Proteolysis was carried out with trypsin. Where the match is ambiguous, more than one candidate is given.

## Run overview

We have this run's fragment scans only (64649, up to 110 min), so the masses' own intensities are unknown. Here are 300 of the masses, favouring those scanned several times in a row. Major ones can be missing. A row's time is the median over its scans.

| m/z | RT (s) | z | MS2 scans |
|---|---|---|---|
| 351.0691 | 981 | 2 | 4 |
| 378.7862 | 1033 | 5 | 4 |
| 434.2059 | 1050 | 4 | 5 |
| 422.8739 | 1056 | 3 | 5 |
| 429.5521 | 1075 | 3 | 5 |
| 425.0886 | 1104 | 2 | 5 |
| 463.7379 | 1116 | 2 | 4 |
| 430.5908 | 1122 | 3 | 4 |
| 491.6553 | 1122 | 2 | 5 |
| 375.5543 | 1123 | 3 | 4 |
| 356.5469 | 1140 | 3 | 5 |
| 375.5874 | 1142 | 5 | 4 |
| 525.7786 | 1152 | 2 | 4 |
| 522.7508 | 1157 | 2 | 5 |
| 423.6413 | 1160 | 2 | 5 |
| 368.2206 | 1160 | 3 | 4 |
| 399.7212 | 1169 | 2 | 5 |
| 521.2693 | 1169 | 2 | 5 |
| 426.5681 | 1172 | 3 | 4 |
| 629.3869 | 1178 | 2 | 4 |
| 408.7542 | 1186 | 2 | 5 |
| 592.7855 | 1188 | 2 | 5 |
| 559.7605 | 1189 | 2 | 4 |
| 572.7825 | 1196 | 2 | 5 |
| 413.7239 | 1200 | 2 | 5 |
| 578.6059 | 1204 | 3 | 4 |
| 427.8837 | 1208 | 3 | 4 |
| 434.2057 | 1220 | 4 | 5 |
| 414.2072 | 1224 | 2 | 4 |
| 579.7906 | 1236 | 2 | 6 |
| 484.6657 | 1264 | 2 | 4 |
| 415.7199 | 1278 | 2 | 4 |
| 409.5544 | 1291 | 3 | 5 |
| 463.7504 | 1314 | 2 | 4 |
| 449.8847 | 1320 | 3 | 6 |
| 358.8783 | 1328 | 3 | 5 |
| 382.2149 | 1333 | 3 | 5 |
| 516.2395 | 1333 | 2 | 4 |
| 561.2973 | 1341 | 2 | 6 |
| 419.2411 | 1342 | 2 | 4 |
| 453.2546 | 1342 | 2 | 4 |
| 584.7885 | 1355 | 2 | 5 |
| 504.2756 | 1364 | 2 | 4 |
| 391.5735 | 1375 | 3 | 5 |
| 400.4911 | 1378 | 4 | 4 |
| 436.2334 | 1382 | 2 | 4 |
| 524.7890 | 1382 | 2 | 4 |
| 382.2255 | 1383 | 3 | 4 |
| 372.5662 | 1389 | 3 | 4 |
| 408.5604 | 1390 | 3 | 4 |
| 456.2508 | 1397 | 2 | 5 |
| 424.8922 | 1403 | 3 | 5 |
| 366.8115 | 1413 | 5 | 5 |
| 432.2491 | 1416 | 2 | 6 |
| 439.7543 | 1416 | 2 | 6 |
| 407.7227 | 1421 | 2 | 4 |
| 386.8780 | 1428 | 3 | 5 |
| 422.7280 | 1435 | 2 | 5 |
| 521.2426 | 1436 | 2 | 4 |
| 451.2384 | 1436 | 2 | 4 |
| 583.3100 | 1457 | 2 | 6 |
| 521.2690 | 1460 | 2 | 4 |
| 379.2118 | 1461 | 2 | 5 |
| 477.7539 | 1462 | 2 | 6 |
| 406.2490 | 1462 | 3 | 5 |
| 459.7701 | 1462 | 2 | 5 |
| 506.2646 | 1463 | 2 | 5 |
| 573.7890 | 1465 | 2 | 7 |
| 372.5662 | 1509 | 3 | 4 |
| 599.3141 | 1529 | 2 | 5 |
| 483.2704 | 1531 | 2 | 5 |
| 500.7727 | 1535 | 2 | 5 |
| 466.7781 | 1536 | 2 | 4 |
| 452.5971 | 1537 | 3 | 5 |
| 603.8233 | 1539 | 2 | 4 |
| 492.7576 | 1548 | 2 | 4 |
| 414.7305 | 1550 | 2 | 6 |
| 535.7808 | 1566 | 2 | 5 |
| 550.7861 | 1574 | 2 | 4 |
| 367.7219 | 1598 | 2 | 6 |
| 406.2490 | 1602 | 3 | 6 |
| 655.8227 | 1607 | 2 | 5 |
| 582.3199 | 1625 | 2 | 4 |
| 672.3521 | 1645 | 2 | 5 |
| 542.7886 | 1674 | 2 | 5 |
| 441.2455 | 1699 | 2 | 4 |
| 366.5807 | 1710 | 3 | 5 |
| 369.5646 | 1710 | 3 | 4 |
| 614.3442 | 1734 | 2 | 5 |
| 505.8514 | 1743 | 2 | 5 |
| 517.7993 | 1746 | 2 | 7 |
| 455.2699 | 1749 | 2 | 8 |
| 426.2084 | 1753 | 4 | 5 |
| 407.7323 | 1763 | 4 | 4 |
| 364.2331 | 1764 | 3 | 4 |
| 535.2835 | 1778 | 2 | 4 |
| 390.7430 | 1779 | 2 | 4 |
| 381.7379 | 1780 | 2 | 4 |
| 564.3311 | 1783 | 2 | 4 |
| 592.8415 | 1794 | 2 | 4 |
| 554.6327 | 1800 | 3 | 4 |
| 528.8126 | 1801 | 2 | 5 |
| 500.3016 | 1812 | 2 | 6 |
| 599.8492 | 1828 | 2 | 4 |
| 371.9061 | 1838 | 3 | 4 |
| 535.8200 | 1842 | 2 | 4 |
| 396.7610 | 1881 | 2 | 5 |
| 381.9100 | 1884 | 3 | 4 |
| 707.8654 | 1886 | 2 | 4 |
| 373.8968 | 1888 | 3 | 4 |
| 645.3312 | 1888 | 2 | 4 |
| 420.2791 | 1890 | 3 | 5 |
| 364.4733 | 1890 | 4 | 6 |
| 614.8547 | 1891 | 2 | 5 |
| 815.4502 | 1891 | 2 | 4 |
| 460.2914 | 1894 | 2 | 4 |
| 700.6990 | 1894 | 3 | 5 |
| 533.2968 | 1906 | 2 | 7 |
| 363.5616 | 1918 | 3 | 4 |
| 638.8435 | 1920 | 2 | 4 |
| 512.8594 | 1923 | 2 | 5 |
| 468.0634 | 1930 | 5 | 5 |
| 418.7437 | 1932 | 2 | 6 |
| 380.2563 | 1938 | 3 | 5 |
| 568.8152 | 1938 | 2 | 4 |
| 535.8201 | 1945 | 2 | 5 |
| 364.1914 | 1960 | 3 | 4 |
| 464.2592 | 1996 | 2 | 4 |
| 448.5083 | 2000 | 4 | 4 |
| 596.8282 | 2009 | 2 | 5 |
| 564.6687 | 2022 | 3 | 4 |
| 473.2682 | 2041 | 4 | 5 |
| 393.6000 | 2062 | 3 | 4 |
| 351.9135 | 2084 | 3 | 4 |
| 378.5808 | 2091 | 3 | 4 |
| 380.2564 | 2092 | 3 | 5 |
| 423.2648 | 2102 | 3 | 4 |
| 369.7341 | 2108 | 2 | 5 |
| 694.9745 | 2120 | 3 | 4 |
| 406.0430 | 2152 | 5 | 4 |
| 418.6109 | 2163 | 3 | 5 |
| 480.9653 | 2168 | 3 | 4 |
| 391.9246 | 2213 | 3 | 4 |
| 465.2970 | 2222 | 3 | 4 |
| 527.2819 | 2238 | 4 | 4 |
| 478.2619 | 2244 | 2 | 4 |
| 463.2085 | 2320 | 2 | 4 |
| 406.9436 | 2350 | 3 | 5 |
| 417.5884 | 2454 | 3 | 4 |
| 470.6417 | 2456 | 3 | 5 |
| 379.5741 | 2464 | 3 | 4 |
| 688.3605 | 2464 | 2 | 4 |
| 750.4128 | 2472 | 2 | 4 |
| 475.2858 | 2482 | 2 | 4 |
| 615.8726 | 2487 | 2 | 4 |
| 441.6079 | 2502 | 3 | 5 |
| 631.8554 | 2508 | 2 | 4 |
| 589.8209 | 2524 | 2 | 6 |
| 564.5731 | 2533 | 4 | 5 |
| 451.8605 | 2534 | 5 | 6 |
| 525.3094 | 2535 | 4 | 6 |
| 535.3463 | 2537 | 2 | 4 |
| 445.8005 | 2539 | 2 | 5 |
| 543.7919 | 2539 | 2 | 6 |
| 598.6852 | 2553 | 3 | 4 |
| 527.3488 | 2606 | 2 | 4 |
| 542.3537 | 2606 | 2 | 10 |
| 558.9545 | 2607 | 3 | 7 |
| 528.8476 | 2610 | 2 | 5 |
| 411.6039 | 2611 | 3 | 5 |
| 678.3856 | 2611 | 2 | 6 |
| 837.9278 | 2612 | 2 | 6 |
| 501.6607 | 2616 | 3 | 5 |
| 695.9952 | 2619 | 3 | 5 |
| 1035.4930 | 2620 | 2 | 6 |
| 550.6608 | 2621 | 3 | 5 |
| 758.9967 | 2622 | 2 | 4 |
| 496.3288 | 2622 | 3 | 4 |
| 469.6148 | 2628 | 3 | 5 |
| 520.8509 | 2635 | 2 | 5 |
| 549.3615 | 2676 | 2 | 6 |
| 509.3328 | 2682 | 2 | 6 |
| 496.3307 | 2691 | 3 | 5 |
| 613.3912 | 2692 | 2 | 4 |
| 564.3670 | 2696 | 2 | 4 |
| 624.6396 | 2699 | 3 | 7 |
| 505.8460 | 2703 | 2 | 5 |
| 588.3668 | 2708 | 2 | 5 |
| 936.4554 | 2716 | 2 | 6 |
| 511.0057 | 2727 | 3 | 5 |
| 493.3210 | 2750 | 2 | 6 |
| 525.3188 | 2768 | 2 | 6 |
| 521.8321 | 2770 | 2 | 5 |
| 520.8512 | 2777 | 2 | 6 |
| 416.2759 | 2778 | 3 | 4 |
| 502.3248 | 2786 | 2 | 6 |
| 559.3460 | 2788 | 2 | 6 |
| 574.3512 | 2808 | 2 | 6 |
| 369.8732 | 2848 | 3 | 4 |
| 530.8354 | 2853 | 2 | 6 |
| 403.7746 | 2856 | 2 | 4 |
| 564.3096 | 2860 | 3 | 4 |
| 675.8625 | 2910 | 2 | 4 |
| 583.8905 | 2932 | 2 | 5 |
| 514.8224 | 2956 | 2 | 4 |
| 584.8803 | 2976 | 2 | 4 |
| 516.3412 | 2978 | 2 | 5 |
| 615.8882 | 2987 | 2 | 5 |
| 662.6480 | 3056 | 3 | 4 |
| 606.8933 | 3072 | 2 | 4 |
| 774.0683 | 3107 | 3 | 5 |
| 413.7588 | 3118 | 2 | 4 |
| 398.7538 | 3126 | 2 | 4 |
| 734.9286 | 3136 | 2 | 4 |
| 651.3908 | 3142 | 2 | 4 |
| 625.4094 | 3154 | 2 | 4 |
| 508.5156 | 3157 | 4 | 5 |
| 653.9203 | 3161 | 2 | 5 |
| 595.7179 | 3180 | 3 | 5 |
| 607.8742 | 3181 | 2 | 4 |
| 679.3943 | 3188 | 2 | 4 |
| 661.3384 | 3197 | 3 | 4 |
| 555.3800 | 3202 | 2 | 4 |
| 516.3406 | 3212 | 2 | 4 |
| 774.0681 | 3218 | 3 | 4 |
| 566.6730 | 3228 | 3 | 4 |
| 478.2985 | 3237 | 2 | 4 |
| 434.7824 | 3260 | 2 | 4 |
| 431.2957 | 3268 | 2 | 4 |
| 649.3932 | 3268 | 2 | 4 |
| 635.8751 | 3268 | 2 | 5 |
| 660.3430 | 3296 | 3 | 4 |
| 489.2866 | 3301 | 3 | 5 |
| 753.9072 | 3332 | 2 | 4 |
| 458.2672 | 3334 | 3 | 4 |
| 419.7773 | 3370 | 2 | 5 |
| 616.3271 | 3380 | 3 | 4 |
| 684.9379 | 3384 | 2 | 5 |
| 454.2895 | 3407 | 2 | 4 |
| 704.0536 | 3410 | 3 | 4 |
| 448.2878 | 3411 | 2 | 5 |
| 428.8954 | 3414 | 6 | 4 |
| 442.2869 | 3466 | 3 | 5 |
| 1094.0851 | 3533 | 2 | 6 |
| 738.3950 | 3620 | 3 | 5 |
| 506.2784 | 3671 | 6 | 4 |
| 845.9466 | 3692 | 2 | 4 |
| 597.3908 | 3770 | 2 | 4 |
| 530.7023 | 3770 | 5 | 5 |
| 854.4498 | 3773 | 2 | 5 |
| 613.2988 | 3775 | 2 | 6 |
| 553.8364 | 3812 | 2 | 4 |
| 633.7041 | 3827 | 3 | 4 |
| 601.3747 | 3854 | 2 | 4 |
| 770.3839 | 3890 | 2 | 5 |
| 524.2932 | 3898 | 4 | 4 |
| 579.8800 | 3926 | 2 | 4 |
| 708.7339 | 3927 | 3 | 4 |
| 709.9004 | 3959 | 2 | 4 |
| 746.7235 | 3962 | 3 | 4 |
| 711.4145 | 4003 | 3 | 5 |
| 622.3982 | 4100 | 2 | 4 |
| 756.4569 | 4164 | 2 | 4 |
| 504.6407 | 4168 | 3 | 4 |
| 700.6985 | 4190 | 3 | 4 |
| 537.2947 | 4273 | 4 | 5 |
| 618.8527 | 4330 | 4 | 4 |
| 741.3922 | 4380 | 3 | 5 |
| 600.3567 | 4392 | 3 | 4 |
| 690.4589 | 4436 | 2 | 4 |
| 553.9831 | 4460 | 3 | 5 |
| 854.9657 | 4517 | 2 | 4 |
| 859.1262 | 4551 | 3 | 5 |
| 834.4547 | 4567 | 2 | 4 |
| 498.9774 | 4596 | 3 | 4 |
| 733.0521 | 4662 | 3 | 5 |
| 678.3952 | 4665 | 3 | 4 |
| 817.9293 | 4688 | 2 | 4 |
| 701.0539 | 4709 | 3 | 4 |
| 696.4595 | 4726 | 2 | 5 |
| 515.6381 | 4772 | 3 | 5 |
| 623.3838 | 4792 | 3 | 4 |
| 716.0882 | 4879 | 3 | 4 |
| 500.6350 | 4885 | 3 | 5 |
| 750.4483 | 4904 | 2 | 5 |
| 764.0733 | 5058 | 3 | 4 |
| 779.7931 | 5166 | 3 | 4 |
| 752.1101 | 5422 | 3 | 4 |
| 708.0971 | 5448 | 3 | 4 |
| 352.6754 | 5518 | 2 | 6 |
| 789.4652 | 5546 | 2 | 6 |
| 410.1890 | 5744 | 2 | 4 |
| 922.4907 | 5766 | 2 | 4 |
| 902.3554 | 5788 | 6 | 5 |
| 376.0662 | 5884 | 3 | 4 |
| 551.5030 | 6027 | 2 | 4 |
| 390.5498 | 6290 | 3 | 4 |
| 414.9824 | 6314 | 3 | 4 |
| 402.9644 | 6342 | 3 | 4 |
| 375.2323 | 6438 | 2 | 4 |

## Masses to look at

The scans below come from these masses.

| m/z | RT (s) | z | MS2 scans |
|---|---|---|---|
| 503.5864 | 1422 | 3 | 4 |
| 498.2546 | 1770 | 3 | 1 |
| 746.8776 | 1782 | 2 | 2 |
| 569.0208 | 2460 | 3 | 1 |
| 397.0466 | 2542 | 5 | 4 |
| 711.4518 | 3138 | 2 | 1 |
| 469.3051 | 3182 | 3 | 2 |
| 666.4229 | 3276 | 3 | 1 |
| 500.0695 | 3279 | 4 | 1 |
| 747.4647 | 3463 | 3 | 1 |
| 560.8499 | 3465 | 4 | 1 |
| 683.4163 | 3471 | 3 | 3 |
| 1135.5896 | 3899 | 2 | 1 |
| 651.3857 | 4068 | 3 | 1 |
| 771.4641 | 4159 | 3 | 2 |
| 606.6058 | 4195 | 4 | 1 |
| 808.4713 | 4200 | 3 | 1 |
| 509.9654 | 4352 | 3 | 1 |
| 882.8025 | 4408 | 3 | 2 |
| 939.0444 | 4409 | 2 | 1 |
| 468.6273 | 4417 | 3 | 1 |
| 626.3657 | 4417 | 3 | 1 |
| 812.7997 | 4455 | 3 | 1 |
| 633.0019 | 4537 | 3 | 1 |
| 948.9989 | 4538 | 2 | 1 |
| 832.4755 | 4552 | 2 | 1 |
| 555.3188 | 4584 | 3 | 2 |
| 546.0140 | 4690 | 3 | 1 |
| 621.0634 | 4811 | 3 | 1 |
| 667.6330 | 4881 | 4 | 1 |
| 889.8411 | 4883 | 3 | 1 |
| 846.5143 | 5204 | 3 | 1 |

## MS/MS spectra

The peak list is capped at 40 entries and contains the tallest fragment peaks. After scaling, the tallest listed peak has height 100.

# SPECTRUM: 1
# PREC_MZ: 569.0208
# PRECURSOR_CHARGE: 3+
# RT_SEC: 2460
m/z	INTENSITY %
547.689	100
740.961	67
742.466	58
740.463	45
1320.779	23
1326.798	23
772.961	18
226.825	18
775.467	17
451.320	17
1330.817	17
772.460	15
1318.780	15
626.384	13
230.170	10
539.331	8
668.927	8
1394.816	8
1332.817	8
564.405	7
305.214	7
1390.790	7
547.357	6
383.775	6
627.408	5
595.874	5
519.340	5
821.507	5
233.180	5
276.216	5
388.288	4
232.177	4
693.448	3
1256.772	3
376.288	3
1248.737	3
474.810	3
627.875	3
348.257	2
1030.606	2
Ranking: {"[+304.2071]-M[+15.9949]K[+304.2071]AEGLK[+304.2071]": 0.70, "none of these": 0.30}
Peak assignments:
451.320	y1
564.405	y2
821.507	y5
627.408	y6(2+)
627.875	b6(2+)
547.689	precursor-CH4SO(3+)
305.214	cleaved tag

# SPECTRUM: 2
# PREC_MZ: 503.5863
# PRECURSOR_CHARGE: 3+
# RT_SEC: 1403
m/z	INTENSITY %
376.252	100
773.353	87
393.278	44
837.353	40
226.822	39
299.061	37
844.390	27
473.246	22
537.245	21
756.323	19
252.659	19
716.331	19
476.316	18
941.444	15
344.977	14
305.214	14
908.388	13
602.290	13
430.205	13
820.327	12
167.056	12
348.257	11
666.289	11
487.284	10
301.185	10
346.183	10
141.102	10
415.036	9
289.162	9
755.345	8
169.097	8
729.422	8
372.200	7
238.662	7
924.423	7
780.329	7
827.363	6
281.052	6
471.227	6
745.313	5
Ranking: {"[+304.2071]-AQPAGNETM[+15.9949]NR": 0.99}
Peak assignments:
289.162	y2
537.245	y4
666.289	y5
780.329	y6
837.353	y7
908.388	y8
376.252	b1
729.422	b5
372.200	y3-CH4SO
473.246	y4-CH4SO
602.290	y5-CH4SO
716.331	y6-CH4SO
773.353	y7-CH4SO
820.327	y7-NH3
844.390	y8-CH4SO
941.444	y9-CH4SO
487.284	b2-NH3
348.257	a1
476.316	a2
305.214	cleaved tag

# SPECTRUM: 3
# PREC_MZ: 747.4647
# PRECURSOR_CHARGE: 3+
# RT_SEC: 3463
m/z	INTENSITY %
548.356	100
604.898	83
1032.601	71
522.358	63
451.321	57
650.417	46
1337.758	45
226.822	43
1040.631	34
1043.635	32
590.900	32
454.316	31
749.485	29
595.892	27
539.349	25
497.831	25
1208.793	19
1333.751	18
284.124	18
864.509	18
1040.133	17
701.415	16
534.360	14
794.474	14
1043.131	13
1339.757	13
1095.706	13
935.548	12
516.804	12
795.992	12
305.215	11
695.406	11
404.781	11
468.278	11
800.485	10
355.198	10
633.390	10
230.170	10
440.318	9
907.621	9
Ranking: {"[+304.2071]-K[+304.2071]AVSTLPADVQAK[+304.2071]": 0.99}
Peak assignments:
451.321	y1
522.358	y2
650.417	y3
749.485	y4
864.509	y5
935.548	y6
468.278	y6(2+)
1032.601	y7
516.804	y7(2+)
404.781	b2(2+)
907.621	b3
454.316	b3(2+)
497.831	b4(2+)
1095.706	b5
548.356	b5(2+)
1208.793	b6
604.898	b6(2+)
795.992	b10(2+)
633.390	y3-NH3
539.349	b5-H2O(2+)
595.892	b6-H2O(2+)
284.124	PAD internal
305.215	cleaved tag
Probable second peptide in the scan: [+304.2071]-YQVVSYK[+304.2071]/2 at m/z 747.94, with b3 695.406, y3 701.415, b4 794.474, y4 800.485

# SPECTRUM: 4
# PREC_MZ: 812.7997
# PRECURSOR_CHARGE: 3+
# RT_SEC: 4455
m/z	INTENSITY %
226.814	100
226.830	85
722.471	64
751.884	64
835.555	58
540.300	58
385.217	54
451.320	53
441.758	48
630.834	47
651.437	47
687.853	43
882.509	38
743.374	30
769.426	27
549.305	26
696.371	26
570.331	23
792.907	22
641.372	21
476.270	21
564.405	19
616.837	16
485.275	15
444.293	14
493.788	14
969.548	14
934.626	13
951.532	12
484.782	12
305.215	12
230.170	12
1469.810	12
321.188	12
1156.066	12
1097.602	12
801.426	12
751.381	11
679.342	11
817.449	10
Ranking: {"[+304.2071]-GHAAQLSQYNQVLASLK[+304.2071]": 0.99}
Peak assignments:
451.320	y1
564.405	y2
651.437	y3
722.471	y4
835.555	y5
934.626	y6
570.331	b3
641.372	b4
321.188	b4(2+)
769.426	b5
385.217	b5(2+)
882.509	b6
441.758	b6(2+)
969.548	b7
485.275	b7(2+)
1097.602	b8
549.305	b8(2+)
630.834	b9(2+)
687.853	b10(2+)
751.884	b11(2+)
801.426	b12(2+)
951.532	b7-H2O
476.270	b7-H2O(2+)
540.300	b8-H2O(2+)
679.342	b10-NH3(2+)
743.374	b11-NH3(2+)
792.907	b12-NH3(2+)
305.215	cleaved tag

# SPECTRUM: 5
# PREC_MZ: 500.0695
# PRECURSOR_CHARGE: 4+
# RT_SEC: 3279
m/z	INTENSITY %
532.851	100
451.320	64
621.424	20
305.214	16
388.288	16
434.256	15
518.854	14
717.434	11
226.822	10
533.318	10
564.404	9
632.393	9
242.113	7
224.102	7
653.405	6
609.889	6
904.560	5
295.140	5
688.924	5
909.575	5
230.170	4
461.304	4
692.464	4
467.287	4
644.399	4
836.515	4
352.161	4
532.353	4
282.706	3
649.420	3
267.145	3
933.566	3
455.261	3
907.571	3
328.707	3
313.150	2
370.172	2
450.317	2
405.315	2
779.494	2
Ranking: {"[+304.2071]-EVVK[+304.2071]PGSAGLK[+304.2071]": 0.99}
Peak assignments:
451.320	y1
564.404	y2
282.706	y2(2+)
621.424	y3
692.464	y4
779.494	y5
836.515	y6
933.566	y7
467.287	y7(2+)
434.256	b1
632.393	b3
532.851	b4(2+)
609.889	b6(2+)
653.405	b7(2+)
688.924	b8(2+)
717.434	b9(2+)
644.399	b7-H2O(2+)
224.102	PGS-H2O internal
242.113	PGS internal
313.150	PGSA internal
370.172	PGSAG internal
305.214	cleaved tag

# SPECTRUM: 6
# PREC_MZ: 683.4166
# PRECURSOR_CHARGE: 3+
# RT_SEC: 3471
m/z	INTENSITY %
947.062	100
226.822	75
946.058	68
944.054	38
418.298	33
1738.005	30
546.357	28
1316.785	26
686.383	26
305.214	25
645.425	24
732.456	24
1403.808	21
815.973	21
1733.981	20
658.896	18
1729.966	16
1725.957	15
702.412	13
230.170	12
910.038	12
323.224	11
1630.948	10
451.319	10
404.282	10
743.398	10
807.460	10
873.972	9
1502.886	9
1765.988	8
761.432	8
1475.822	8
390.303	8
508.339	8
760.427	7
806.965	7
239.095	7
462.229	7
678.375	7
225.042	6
Ranking: {"[+304.2071]-IQVSPTK[+304.2071]PLATQ[+0.9840]R": 0.75, "none of these": 0.25}
Peak assignments:
686.383	y6
1316.785	y9
658.896	y9(2+)
1403.808	y10
702.412	y10(2+)
1502.886	y11
1630.948	y12
815.973	y12(2+)
418.298	b1
546.357	b2
645.425	b3
732.456	b4
806.965	y12-H2O(2+)
807.460	y12-NH3(2+)
390.303	a1
305.214	cleaved tag

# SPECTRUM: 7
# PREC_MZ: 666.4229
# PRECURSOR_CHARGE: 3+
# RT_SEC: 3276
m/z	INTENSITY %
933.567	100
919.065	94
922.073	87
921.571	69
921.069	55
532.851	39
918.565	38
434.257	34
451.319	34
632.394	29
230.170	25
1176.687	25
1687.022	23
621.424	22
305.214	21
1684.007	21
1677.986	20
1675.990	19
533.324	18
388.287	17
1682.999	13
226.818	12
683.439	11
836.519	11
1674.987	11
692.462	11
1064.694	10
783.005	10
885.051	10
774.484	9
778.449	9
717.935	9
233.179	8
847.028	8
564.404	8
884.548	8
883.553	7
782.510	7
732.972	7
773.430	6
The same neutral mass as scan 5, at another charge and at about the same time. Shared peaks include scan 5's b3, b4(2+), y1, y2, y3, y4, y6 and y7.
Ranking: {"[+304.2071]-EVVK[+304.2071]PGSAGLK[+304.2071]": 0.99}
Peak assignments:
451.319	y1
564.404	y2
621.424	y3
692.462	y4
836.519	y6
933.567	y7
683.439	y8(2+)
732.972	y9(2+)
782.510	y10(2+)
434.257	b1
533.324	b2
632.394	b3
1064.694	b4
532.851	b4(2+)
305.214	cleaved tag
783.005	y10(2+) 13C

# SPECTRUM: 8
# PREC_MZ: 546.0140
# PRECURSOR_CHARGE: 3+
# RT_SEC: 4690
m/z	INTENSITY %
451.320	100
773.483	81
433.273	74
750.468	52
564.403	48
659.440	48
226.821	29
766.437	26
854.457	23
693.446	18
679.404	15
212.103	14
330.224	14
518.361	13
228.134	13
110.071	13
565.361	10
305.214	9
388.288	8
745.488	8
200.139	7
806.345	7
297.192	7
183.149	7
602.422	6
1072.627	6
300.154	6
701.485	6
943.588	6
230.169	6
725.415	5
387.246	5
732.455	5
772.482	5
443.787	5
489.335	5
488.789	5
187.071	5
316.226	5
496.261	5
Ranking: {"[+304.2071]-QIINIGELK[+304.2071]": 0.99}
Peak assignments:
451.320	y1
564.403	y2
693.446	y3
750.468	y4
433.273	b1
659.440	b3
773.483	b4
943.588	b6
1072.627	b7
732.455	y4-H2O
518.361	a2
745.488	a4
187.071	GE internal
200.139	IN-CO internal
228.134	IN internal
300.154	IGE internal
305.214	cleaved tag

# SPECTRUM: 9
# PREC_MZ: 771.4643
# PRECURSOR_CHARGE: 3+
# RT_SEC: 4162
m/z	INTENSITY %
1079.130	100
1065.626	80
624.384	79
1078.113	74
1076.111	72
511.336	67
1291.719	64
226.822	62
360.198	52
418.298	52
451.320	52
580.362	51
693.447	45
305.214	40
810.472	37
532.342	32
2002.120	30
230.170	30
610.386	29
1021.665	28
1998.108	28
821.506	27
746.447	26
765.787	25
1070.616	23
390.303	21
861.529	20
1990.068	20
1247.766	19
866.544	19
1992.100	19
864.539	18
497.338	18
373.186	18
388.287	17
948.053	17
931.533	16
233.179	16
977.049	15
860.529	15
Ranking: {"[+304.2071]-LNGK[+304.2071]PEPFQLEK[+304.2071]": 0.99}
Peak assignments:
451.320	y1
580.362	y2
693.447	y3
821.506	y4
1065.626	y6
1291.719	y8
948.053	y11(2+)
418.298	b1
532.342	b2
1021.665	b4
511.336	b4(2+)
1247.766	b6
624.384	b6(2+)
746.447	b8(2+)
810.472	b9(2+)
931.533	b11(2+)
390.303	a1
765.787	precursor-NH3(3+)
373.186	PFQ internal
305.214	cleaved tag

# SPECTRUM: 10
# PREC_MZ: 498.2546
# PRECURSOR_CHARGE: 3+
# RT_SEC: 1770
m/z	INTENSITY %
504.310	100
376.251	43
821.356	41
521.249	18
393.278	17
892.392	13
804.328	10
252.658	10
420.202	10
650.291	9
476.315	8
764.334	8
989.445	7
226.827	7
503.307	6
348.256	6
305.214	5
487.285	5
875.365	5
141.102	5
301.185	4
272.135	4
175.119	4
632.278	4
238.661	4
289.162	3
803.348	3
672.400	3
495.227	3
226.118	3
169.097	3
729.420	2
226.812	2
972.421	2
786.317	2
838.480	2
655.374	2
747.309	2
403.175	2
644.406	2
Compared with scan 2, the neutral mass is about 16.00 Da lighter. Recurring here: that scan's b1, b5 and y2. Moved by the same mass: scan 2's y4 to 521.249, y5 to 650.291, y6 to 764.334, y7 to 821.356, y8 to 892.392.
Ranking: {"[+304.2071]-AQPAGNETMNR": 0.99}
Peak assignments:
175.119	y1
289.162	y2
420.202	y3
521.249	y4
650.291	y5
764.334	y6
821.356	y7
892.392	y8
989.445	y9
495.227	y9(2+)
376.251	b1
504.310	b2
672.400	b4
729.420	b5
272.135	y2-NH3
403.175	y3-NH3
632.278	y5-H2O
747.309	y6-NH3
803.348	y7-H2O
804.328	y7-NH3
875.365	y8-NH3
972.421	y9-NH3
487.285	b2-NH3
655.374	b4-NH3
348.256	a1
476.315	a2
644.406	a4
141.102	PA-CO internal
169.097	PA internal
226.118	QP internal
305.214	cleaved tag

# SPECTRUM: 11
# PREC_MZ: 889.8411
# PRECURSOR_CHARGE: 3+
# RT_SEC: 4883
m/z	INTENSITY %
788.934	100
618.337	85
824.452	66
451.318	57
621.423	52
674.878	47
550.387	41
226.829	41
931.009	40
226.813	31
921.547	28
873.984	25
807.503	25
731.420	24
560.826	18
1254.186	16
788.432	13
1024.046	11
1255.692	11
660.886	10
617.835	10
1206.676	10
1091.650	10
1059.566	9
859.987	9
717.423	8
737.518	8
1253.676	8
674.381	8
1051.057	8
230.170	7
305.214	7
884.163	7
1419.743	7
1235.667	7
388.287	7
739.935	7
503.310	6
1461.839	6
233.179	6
Ranking: {"[+304.2071]-K[+304.2071]MHDDLIDAVNWAVK[+304.2071]": 0.99}
Peak assignments:
451.318	y1
550.387	y2
621.423	y3
807.503	y4
921.547	y5
1091.650	y7
1206.676	y8
737.518	b1
503.310	b3(2+)
560.826	b4(2+)
1235.667	b5
618.337	b5(2+)
674.878	b6(2+)
1461.839	b7
731.420	b7(2+)
788.934	b8(2+)
824.452	b9(2+)
873.984	b10(2+)
931.009	b11(2+)
1024.046	b12(2+)
1059.566	b13(2+)
1051.057	b13-NH3(2+)
884.163	precursor-NH3(3+)
305.214	cleaved tag

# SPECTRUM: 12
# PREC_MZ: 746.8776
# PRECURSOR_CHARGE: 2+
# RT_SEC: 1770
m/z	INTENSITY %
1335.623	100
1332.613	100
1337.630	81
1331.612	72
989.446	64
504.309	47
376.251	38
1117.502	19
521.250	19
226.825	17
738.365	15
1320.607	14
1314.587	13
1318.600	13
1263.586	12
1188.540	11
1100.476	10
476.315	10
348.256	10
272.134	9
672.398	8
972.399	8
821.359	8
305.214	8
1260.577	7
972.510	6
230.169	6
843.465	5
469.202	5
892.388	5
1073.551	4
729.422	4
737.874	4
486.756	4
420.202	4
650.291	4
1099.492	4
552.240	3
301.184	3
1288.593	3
Same neutral mass as scan 10, at another charge and at about the same time. Shared peaks include that scan's b4, b5, y3, y4, y5, y7, y8 and y9.
Ranking: {"[+304.2071]-AQPAGNETMNR": 0.99}
Peak assignments:
420.202	y3
521.250	y4
650.291	y5
821.359	y7
892.388	y8
989.446	y9
1117.502	y10
376.251	b1
504.309	b2
672.398	b4
729.422	b5
843.465	b6
972.510	b7
1073.551	b8
272.134	y2-NH3
1099.492	y10-H2O
1100.476	y10-NH3
348.256	a1
476.315	a2
737.874	precursor-H2O(2+)
738.365	precursor-NH3(2+)
469.202	PAGNE internal
305.214	cleaved tag

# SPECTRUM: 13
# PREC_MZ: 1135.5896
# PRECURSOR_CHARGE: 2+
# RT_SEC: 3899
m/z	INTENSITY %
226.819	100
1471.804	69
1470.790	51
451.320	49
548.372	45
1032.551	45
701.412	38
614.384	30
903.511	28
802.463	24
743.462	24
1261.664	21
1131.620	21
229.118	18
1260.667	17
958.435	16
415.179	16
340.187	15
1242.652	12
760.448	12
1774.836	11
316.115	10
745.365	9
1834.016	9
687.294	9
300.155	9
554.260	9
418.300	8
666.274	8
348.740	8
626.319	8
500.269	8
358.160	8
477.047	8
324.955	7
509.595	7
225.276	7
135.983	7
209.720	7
Ranking: {"VEADLNGTPIEVETTSYK[+304.2071]": 0.99}
Peak assignments:
451.320	y1
614.384	y2
701.412	y3
802.463	y4
903.511	y5
1032.551	y6
1131.620	y7
1260.667	y8
1470.790	y10
229.118	b2
300.155	b3
415.179	b4
1242.652	y8-H2O
316.115	EAD internal
340.187	PIE internal
358.160	EVE internal
1261.664	y8 13C
1471.804	y10 13C

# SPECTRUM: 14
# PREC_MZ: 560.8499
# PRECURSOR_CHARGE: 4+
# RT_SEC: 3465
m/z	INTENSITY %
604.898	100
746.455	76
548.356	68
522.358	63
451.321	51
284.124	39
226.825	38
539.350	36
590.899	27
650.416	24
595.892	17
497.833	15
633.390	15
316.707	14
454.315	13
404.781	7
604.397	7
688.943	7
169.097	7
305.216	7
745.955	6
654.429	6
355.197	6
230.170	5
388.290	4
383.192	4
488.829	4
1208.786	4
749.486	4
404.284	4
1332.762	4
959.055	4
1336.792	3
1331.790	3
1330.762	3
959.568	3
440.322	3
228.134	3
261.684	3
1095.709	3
The same neutral mass as scan 3, in a different charge state and at about the same time. Recurring here: that scan's b5, b5(2+), b6, b6(2+), y1, y2, y3 and y4.
Ranking: {"[+304.2071]-K[+304.2071]AVSTLPADVQAK[+304.2071]": 0.99}
Peak assignments:
451.321	y1
522.358	y2
261.684	y2(2+)
650.416	y3
749.486	y4
404.781	b2(2+)
454.315	b3(2+)
497.833	b4(2+)
1095.709	b5
548.356	b5(2+)
1208.786	b6
604.898	b6(2+)
688.943	b8(2+)
746.455	b9(2+)
633.390	y3-NH3
488.829	b4-H2O(2+)
539.350	b5-H2O(2+)
595.892	b6-H2O(2+)
169.097	PA internal
228.134	VQ internal
284.124	PAD internal
383.192	PADV internal
305.216	cleaved tag

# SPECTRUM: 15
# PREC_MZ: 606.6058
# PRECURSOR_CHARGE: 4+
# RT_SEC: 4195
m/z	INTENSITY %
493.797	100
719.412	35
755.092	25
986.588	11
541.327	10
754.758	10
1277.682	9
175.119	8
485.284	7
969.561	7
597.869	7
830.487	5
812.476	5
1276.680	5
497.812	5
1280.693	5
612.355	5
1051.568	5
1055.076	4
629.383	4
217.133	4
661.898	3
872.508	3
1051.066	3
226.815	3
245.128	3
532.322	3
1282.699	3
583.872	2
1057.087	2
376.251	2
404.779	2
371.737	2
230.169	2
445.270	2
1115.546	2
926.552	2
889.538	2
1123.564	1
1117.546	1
Ranking: {"[+304.2071]-AK[+304.2071]GQ[+0.9840]SLQDPFLNALRR": 0.95}
Peak assignments:
175.119	y1
629.383	y5
371.737	y6(2+)
889.538	y7
445.270	y7(2+)
986.588	y8
493.797	y8(2+)
376.251	b1
404.779	b2(2+)
497.812	b4(2+)
541.327	b5(2+)
597.869	b6(2+)
661.898	b7(2+)
719.412	b8(2+)
612.355	y5-NH3
872.508	y7-NH3
969.561	y8-NH3
485.284	y8-NH3(2+)
532.322	b5-H2O(2+)
217.133	PF-CO internal
245.128	PF internal

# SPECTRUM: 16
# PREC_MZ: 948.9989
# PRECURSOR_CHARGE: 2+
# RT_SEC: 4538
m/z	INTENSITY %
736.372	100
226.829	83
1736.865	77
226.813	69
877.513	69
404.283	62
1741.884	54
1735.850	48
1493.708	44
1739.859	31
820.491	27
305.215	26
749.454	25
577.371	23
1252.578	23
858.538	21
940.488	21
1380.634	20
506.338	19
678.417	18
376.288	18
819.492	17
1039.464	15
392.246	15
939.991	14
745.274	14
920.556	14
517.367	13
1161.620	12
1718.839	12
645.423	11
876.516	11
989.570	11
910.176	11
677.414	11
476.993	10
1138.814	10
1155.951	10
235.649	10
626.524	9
Ranking: {"[+304.2071]-VLQNVMGDGNNYLR": 0.90}
Peak assignments:
736.372	y6
1039.464	y9
1252.578	y11
1380.634	y12
1493.708	y13
404.283	b1
517.367	b2
645.423	b3
858.538	b5
989.570	b6
1161.620	b8
376.288	a1
939.991	precursor-H2O(2+)
940.488	precursor-NH3(2+)
305.215	cleaved tag

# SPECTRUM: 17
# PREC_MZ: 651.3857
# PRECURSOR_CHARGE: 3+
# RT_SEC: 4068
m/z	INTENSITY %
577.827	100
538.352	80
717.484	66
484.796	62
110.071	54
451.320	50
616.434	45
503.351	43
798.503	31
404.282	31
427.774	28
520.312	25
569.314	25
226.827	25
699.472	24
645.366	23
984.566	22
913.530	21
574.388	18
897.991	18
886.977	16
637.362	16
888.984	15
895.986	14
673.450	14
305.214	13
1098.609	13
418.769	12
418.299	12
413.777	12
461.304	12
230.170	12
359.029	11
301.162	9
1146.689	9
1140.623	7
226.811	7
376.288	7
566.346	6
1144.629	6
Ranking: {"[+304.2071]-VVITHNADFLSK[+304.2071]": 0.99}
Peak assignments:
451.320	y1
538.352	y2
798.503	y4
913.530	y5
984.566	y6
1098.609	y7
404.282	b1
503.351	b2
616.434	b3
717.484	b4
427.774	b5(2+)
484.796	b6(2+)
520.312	b7(2+)
577.827	b8(2+)
699.472	b4-H2O
418.769	b5-H2O(2+)
569.314	b8-NH3(2+)
376.288	a1
110.071	imm. H
305.214	cleaved tag

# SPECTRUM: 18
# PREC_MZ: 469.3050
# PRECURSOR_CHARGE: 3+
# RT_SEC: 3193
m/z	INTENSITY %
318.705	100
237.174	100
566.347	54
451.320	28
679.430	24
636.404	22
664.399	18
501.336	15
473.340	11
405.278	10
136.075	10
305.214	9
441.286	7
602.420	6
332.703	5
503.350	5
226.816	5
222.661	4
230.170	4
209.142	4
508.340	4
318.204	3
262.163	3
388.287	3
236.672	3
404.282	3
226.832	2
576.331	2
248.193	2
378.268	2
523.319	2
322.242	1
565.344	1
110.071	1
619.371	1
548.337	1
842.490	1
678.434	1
Ranking: {"[+304.2071]-VVVPAQGK[+304.2071]": 0.98}
Peak assignments:
451.320	y1
508.340	y2
636.404	y3
318.705	y3(2+)
404.282	b1
503.350	b2
602.420	b3
619.371	y3-NH3
305.214	cleaved tag

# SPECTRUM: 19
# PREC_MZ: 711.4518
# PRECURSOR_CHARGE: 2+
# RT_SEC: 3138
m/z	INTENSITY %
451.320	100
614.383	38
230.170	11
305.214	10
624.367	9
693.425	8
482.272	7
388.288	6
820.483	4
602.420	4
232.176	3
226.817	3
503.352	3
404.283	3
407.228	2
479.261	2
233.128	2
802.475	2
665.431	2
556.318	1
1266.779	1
Ranking: {"[+304.2071]-VVVP[+15.9949]AQGK[+304.2071]": 0.40, "none of these": 0.60}
Peak assignments:
451.320	y1
820.483	y5
404.283	b1
503.352	b2
602.420	b3
305.214	cleaved tag

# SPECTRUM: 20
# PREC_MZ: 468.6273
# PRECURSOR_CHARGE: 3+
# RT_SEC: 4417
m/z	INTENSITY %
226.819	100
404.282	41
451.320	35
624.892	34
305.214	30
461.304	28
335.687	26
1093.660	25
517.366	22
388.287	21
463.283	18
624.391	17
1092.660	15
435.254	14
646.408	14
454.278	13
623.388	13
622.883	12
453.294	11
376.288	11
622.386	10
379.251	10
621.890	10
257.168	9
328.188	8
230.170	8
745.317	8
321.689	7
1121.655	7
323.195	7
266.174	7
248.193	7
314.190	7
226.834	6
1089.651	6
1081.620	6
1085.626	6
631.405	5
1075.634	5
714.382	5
Ranking: no reliable match

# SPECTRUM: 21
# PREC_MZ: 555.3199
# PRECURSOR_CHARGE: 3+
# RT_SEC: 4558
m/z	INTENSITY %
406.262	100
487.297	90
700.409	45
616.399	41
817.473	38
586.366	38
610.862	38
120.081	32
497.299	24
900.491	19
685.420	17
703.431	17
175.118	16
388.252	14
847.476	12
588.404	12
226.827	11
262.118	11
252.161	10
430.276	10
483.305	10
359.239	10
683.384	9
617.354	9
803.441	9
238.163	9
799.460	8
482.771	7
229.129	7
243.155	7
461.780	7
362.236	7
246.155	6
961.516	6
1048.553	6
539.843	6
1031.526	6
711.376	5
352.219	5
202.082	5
Ranking: {"[+304.2071]-TPLSNFNVGAIAR": 0.99}
Peak assignments:
175.118	y1
246.155	y2
359.239	y3
430.276	y4
487.297	y5
586.366	y6
700.409	y7
847.476	y8
961.516	y9
1048.553	y10
406.262	b1
616.399	b3
703.431	b4
817.473	b5
229.129	y2-NH3
683.384	y7-NH3
1031.526	y10-NH3
685.420	b4-H2O
799.460	b5-H2O
588.404	a3
202.082	SN internal
262.118	NF internal
120.081	imm. F

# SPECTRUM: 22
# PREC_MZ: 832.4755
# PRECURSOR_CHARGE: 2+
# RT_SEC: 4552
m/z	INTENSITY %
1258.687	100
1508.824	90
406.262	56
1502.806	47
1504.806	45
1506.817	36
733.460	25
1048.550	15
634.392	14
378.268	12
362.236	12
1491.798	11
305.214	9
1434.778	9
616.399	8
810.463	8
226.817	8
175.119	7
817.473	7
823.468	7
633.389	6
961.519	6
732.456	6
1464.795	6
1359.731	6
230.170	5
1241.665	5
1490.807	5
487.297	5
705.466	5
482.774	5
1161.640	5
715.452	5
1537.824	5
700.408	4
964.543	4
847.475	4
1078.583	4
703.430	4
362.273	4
Same neutral mass as scan 21, in a different charge state and at about the same time. Shared peaks include that scan's b4, b5, y1, y5, y7, y8, y9 and y10.
Ranking: {"[+304.2071]-TPLSNFNVGAIAR": 0.99}
Peak assignments:
175.119	y1
487.297	y5
700.408	y7
847.475	y8
961.519	y9
1048.550	y10
1161.640	y11
1258.687	y12
406.262	b1
616.399	b3
703.430	b4
817.473	b5
964.543	b6
1078.583	b7
1241.665	y12-NH3
378.268	a1
823.468	precursor-H2O(2+)
305.214	cleaved tag

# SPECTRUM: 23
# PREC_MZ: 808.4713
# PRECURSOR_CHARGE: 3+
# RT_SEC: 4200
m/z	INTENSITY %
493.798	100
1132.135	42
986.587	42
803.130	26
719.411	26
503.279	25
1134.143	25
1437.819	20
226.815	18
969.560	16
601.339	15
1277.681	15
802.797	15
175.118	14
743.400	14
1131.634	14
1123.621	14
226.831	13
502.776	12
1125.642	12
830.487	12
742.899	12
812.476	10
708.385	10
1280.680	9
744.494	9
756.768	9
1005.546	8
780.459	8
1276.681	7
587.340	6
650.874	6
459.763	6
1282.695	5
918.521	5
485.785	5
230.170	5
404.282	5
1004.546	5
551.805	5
Ranking: {"[+304.2071]-AK[+304.2071]GQSLQ[+0.9840]DPFLNALRR": 0.35, "[+304.2071]-AK[+304.2071]GQ[+0.9840]SLQDPFLNALRR": 0.20, "none of these": 0.45}
Localization is not certain.
Peak assignments for the leading candidate:
175.118	y1
986.587	y8
493.798	y8(2+)
1437.819	b8
719.411	b8(2+)
969.560	y8-NH3
802.797	precursor-NH3(3+)
803.130	precursor-NH3(3+) 13C

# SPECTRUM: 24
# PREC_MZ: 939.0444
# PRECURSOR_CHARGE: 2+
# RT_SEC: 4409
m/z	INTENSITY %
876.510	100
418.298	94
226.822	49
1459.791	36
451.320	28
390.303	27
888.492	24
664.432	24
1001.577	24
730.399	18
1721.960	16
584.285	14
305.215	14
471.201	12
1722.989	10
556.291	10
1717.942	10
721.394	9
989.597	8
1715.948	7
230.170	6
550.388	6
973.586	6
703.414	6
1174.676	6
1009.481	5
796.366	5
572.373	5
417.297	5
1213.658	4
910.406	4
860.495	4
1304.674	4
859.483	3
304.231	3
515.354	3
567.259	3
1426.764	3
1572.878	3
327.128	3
Ranking: {"[+304.2071]-LPGMGQIPDNVK[+304.2071]": 0.99}
Peak assignments:
451.320	y1
550.388	y2
664.432	y3
876.510	y5
989.597	y6
1174.676	y8
1459.791	y11
730.399	y11(2+)
418.298	b1
515.354	b2
572.373	b3
703.414	b4
888.492	b6
1001.577	b7
1213.658	b9
1426.764	b11
859.483	y5-NH3
721.394	y11-H2O(2+)
390.303	a1
860.495	a6
973.586	a7
327.128	PDN internal
471.201	PGMGQ internal
584.285	PGMGQI internal
305.215	cleaved tag

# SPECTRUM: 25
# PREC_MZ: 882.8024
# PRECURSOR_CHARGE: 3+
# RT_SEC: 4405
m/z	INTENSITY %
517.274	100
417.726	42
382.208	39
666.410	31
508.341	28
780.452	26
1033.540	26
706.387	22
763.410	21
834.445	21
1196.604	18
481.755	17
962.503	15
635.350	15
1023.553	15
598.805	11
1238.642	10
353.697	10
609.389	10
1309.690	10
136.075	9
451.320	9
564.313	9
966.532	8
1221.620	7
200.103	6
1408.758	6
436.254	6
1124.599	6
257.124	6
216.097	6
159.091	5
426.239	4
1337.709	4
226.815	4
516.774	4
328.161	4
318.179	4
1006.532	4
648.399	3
Ranking: {"[+304.2071]-MQAAGAQAYLVNTGWNGTGK[+304.2071]": 0.99}
Peak assignments:
451.320	y1
508.341	y2
609.389	y3
666.410	y4
780.452	y5
966.532	y6
1023.553	y7
1124.599	y8
1238.642	y9
1337.709	y10
1006.532	y17(2+)
436.254	b1
564.313	b2
635.350	b3
706.387	b4
763.410	b5
834.445	b6
962.503	b7
1033.540	b8
1196.604	b9
1309.690	b10
1408.758	b11
648.399	y4-H2O
1221.620	y9-NH3
200.103	QA internal
216.097	NT internal
257.124	GAQ internal
328.161	QAAG internal
136.075	imm. Y
159.091	imm. W

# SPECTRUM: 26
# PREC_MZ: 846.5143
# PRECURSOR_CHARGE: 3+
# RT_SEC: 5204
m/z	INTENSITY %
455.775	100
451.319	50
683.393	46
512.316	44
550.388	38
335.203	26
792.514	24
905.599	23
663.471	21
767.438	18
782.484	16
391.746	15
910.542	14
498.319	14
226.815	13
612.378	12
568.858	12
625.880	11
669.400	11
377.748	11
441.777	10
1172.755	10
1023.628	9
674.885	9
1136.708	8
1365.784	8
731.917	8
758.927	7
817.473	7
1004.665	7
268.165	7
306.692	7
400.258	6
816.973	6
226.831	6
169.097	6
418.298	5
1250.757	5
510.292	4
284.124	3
Ranking: {"[+304.2071]-IGHGIQIINDPAVLELVK[+304.2071]": 0.99}
Peak assignments:
451.319	y1
550.388	y2
663.471	y3
792.514	y4
905.599	y5
1004.665	y6
1172.755	y8
418.298	b1
612.378	b3
306.692	b3(2+)
669.400	b4
335.203	b4(2+)
782.484	b5
391.746	b5(2+)
910.542	b6
455.775	b6(2+)
1023.628	b7
512.316	b7(2+)
1136.708	b8
568.858	b8(2+)
1250.757	b9
625.880	b9(2+)
1365.784	b10
683.393	b10(2+)
731.917	b11(2+)
767.438	b12(2+)
816.973	b13(2+)
674.885	b10-NH3(2+)
758.927	b12-NH3(2+)
169.097	PA internal
268.165	PAV internal
284.124	DPA internal
510.292	PAVLE internal
817.473	b13(2+) 13C

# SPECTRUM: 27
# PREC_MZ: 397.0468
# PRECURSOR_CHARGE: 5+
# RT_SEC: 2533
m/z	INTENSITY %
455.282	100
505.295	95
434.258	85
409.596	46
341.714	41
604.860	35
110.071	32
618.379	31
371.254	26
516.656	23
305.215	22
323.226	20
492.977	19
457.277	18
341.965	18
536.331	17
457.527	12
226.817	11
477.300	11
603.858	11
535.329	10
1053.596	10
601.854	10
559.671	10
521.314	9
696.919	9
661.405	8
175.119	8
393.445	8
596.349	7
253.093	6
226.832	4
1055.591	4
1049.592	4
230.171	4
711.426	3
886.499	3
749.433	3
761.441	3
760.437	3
Ranking: no reliable match

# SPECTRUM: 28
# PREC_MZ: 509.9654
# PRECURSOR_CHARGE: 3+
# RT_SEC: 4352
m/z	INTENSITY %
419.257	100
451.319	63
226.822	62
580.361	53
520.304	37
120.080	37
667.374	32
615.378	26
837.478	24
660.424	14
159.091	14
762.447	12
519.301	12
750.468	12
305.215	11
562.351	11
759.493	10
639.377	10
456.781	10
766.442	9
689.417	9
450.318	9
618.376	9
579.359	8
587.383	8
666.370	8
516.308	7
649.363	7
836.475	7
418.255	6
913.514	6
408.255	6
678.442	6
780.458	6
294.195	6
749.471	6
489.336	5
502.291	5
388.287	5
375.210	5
Ranking: {"[+304.2071]-NPVFWEK[+304.2071]": 0.99}
Peak assignments:
451.319	y1
580.361	y2
766.442	y3
913.514	y4
419.257	b1
516.308	b2
615.378	b3
762.447	b4
562.351	y2-H2O
375.210	y3-NH3(2+)
587.383	a3
120.080	imm. F
159.091	imm. W
305.215	cleaved tag

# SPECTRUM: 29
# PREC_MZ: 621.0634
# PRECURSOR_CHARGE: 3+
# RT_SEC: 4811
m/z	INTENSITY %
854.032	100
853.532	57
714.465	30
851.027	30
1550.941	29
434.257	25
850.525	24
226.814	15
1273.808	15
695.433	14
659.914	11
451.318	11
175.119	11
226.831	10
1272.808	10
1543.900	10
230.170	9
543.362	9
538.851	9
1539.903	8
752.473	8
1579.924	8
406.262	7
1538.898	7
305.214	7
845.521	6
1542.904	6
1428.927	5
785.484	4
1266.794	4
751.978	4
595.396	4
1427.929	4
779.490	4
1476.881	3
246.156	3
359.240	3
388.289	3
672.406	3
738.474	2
Ranking: {"[+304.2071]-EPLK[+304.2071]LEAILAR": 0.99}
Peak assignments:
175.119	y1
246.156	y2
359.240	y3
543.362	y5
672.406	y6
785.484	y7
1427.929	y10
714.465	y10(2+)
434.257	b1
538.851	b4(2+)
595.396	b5(2+)
659.914	b6(2+)
695.433	b7(2+)
751.978	b8(2+)
406.262	a1
305.214	cleaved tag
1428.927	y10 13C

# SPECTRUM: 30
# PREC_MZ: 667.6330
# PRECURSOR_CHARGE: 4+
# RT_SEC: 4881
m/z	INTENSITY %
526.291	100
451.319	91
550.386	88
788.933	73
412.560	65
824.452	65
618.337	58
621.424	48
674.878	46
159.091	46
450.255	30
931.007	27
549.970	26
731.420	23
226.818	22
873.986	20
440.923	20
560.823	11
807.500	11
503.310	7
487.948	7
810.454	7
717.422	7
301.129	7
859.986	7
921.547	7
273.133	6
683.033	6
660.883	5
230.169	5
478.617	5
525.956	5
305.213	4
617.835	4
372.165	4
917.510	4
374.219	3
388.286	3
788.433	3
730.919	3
The same neutral mass as scan 11, in a different charge state and at about the same time. Recurring here: that scan's b9(2+), b10(2+), b11(2+), y1, y2, y3, y4 and y5.
Ranking: {"[+304.2071]-K[+304.2071]MHDDLIDAVNWAVK[+304.2071]": 0.99}
Peak assignments:
451.319	y1
550.386	y2
621.424	y3
807.500	y4
921.547	y5
503.310	b3(2+)
560.823	b4(2+)
374.219	b4(3+)
618.337	b5(2+)
412.560	b5(3+)
674.878	b6(2+)
450.255	b6(3+)
731.420	b7(2+)
487.948	b7(3+)
788.933	b8(2+)
526.291	b8(3+)
824.452	b9(2+)
549.970	b9(3+)
873.986	b10(2+)
931.007	b11(2+)
683.033	b12(3+)
273.133	NW-CO internal
301.129	NW internal
372.165	NWA internal
159.091	imm. W
305.213	cleaved tag

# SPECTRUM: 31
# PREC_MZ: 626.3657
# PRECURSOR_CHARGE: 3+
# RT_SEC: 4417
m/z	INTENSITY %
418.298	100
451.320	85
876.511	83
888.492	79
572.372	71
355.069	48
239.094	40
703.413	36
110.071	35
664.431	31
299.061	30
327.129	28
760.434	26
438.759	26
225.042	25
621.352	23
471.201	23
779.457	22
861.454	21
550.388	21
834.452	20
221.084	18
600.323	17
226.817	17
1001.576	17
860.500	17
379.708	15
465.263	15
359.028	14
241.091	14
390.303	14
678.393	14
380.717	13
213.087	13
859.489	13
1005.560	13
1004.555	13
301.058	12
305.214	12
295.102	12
The same neutral mass as scan 24, at another charge and at about the same time. The peaks in common include that scan's b3, b4, b6, b7, y1, y2, y3 and y5.
Ranking: {"[+304.2071]-LPGMGQIPDNVK[+304.2071]": 0.99}
Peak assignments:
451.320	y1
550.388	y2
664.431	y3
779.457	y4
876.511	y5
438.759	y5(2+)
418.298	b1
572.372	b3
703.413	b4
760.434	b5
888.492	b6
1001.576	b7
859.489	y5-NH3
390.303	a1
860.500	a6
213.087	PD internal
327.129	PDN internal
471.201	PGMGQ internal
305.214	cleaved tag

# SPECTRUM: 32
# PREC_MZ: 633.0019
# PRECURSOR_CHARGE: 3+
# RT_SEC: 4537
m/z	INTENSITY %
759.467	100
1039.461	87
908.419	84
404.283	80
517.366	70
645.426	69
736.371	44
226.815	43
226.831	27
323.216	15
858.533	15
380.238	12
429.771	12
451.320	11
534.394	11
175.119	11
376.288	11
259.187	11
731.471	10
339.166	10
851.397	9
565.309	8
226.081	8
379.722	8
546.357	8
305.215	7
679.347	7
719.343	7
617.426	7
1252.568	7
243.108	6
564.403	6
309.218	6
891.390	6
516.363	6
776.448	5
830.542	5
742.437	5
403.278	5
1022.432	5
Same neutral mass as scan 16, in a different charge state and at about the same time. The peaks in common include scan 16's b1, b2, b3, b5, y6, y9 and y11.
Ranking: {"[+304.2071]-VLQNVMGDGNNYLR": 0.99}
Peak assignments:
175.119	y1
565.309	y4
679.347	y5
736.371	y6
851.397	y7
908.419	y8
1039.461	y9
1252.568	y11
404.283	b1
517.366	b2
645.426	b3
759.467	b4
858.533	b5
719.343	y6-NH3
891.390	y8-NH3
1022.432	y9-NH3
742.437	b4-NH3
376.288	a1
617.426	a3
731.471	a4
830.542	a5
243.108	QN internal
305.215	cleaved tag

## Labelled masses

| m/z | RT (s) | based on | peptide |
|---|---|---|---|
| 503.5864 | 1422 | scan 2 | [+304.2071]-AQPAGNETM[+15.9949]NR |
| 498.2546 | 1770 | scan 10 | [+304.2071]-AQPAGNETMNR |
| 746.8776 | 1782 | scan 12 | [+304.2071]-AQPAGNETMNR |
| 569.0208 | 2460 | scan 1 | [+304.2071]-M[+15.9949]K[+304.2071]AEGLK[+304.2071] (uncertain) |
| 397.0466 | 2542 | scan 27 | unknown |
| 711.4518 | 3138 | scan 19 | [+304.2071]-VVVP[+15.9949]AQGK[+304.2071] (only a guess) |
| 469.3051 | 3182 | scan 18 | [+304.2071]-VVVPAQGK[+304.2071] |
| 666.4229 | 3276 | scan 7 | [+304.2071]-EVVK[+304.2071]PGSAGLK[+304.2071] |
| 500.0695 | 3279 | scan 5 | [+304.2071]-EVVK[+304.2071]PGSAGLK[+304.2071] |
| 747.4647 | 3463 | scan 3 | [+304.2071]-K[+304.2071]AVSTLPADVQAK[+304.2071] |
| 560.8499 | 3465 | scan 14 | [+304.2071]-K[+304.2071]AVSTLPADVQAK[+304.2071] |
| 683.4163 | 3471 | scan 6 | [+304.2071]-IQVSPTK[+304.2071]PLATQ[+0.9840]R (uncertain) |
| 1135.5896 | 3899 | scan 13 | VEADLNGTPIEVETTSYK[+304.2071] |
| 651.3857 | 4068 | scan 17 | [+304.2071]-VVITHNADFLSK[+304.2071] |
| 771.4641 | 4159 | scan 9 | [+304.2071]-LNGK[+304.2071]PEPFQLEK[+304.2071] |
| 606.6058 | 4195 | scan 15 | [+304.2071]-AK[+304.2071]GQ[+0.9840]SLQDPFLNALRR |
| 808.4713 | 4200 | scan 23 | [+304.2071]-AK[+304.2071]GQSLQ[+0.9840]DPFLNALRR (only a guess) |
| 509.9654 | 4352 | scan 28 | [+304.2071]-NPVFWEK[+304.2071] |
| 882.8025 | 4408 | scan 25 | [+304.2071]-MQAAGAQAYLVNTGWNGTGK[+304.2071] |
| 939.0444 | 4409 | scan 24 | [+304.2071]-LPGMGQIPDNVK[+304.2071] |
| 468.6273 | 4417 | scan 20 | unknown |
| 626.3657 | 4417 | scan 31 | [+304.2071]-LPGMGQIPDNVK[+304.2071] |
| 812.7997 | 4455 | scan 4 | [+304.2071]-GHAAQLSQYNQVLASLK[+304.2071] |
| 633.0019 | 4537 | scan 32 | [+304.2071]-VLQNVMGDGNNYLR |
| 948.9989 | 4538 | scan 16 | [+304.2071]-VLQNVMGDGNNYLR |
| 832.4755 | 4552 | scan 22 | [+304.2071]-TPLSNFNVGAIAR |
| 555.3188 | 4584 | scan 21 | [+304.2071]-TPLSNFNVGAIAR |
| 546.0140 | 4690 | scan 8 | [+304.2071]-QIINIGELK[+304.2071] |
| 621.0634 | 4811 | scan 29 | [+304.2071]-EPLK[+304.2071]LEAILAR |
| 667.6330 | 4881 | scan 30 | [+304.2071]-K[+304.2071]MHDDLIDAVNWAVK[+304.2071] |
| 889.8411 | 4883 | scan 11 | [+304.2071]-K[+304.2071]MHDDLIDAVNWAVK[+304.2071] |
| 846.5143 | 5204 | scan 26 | [+304.2071]-IGHGIQIINDPAVLELVK[+304.2071] |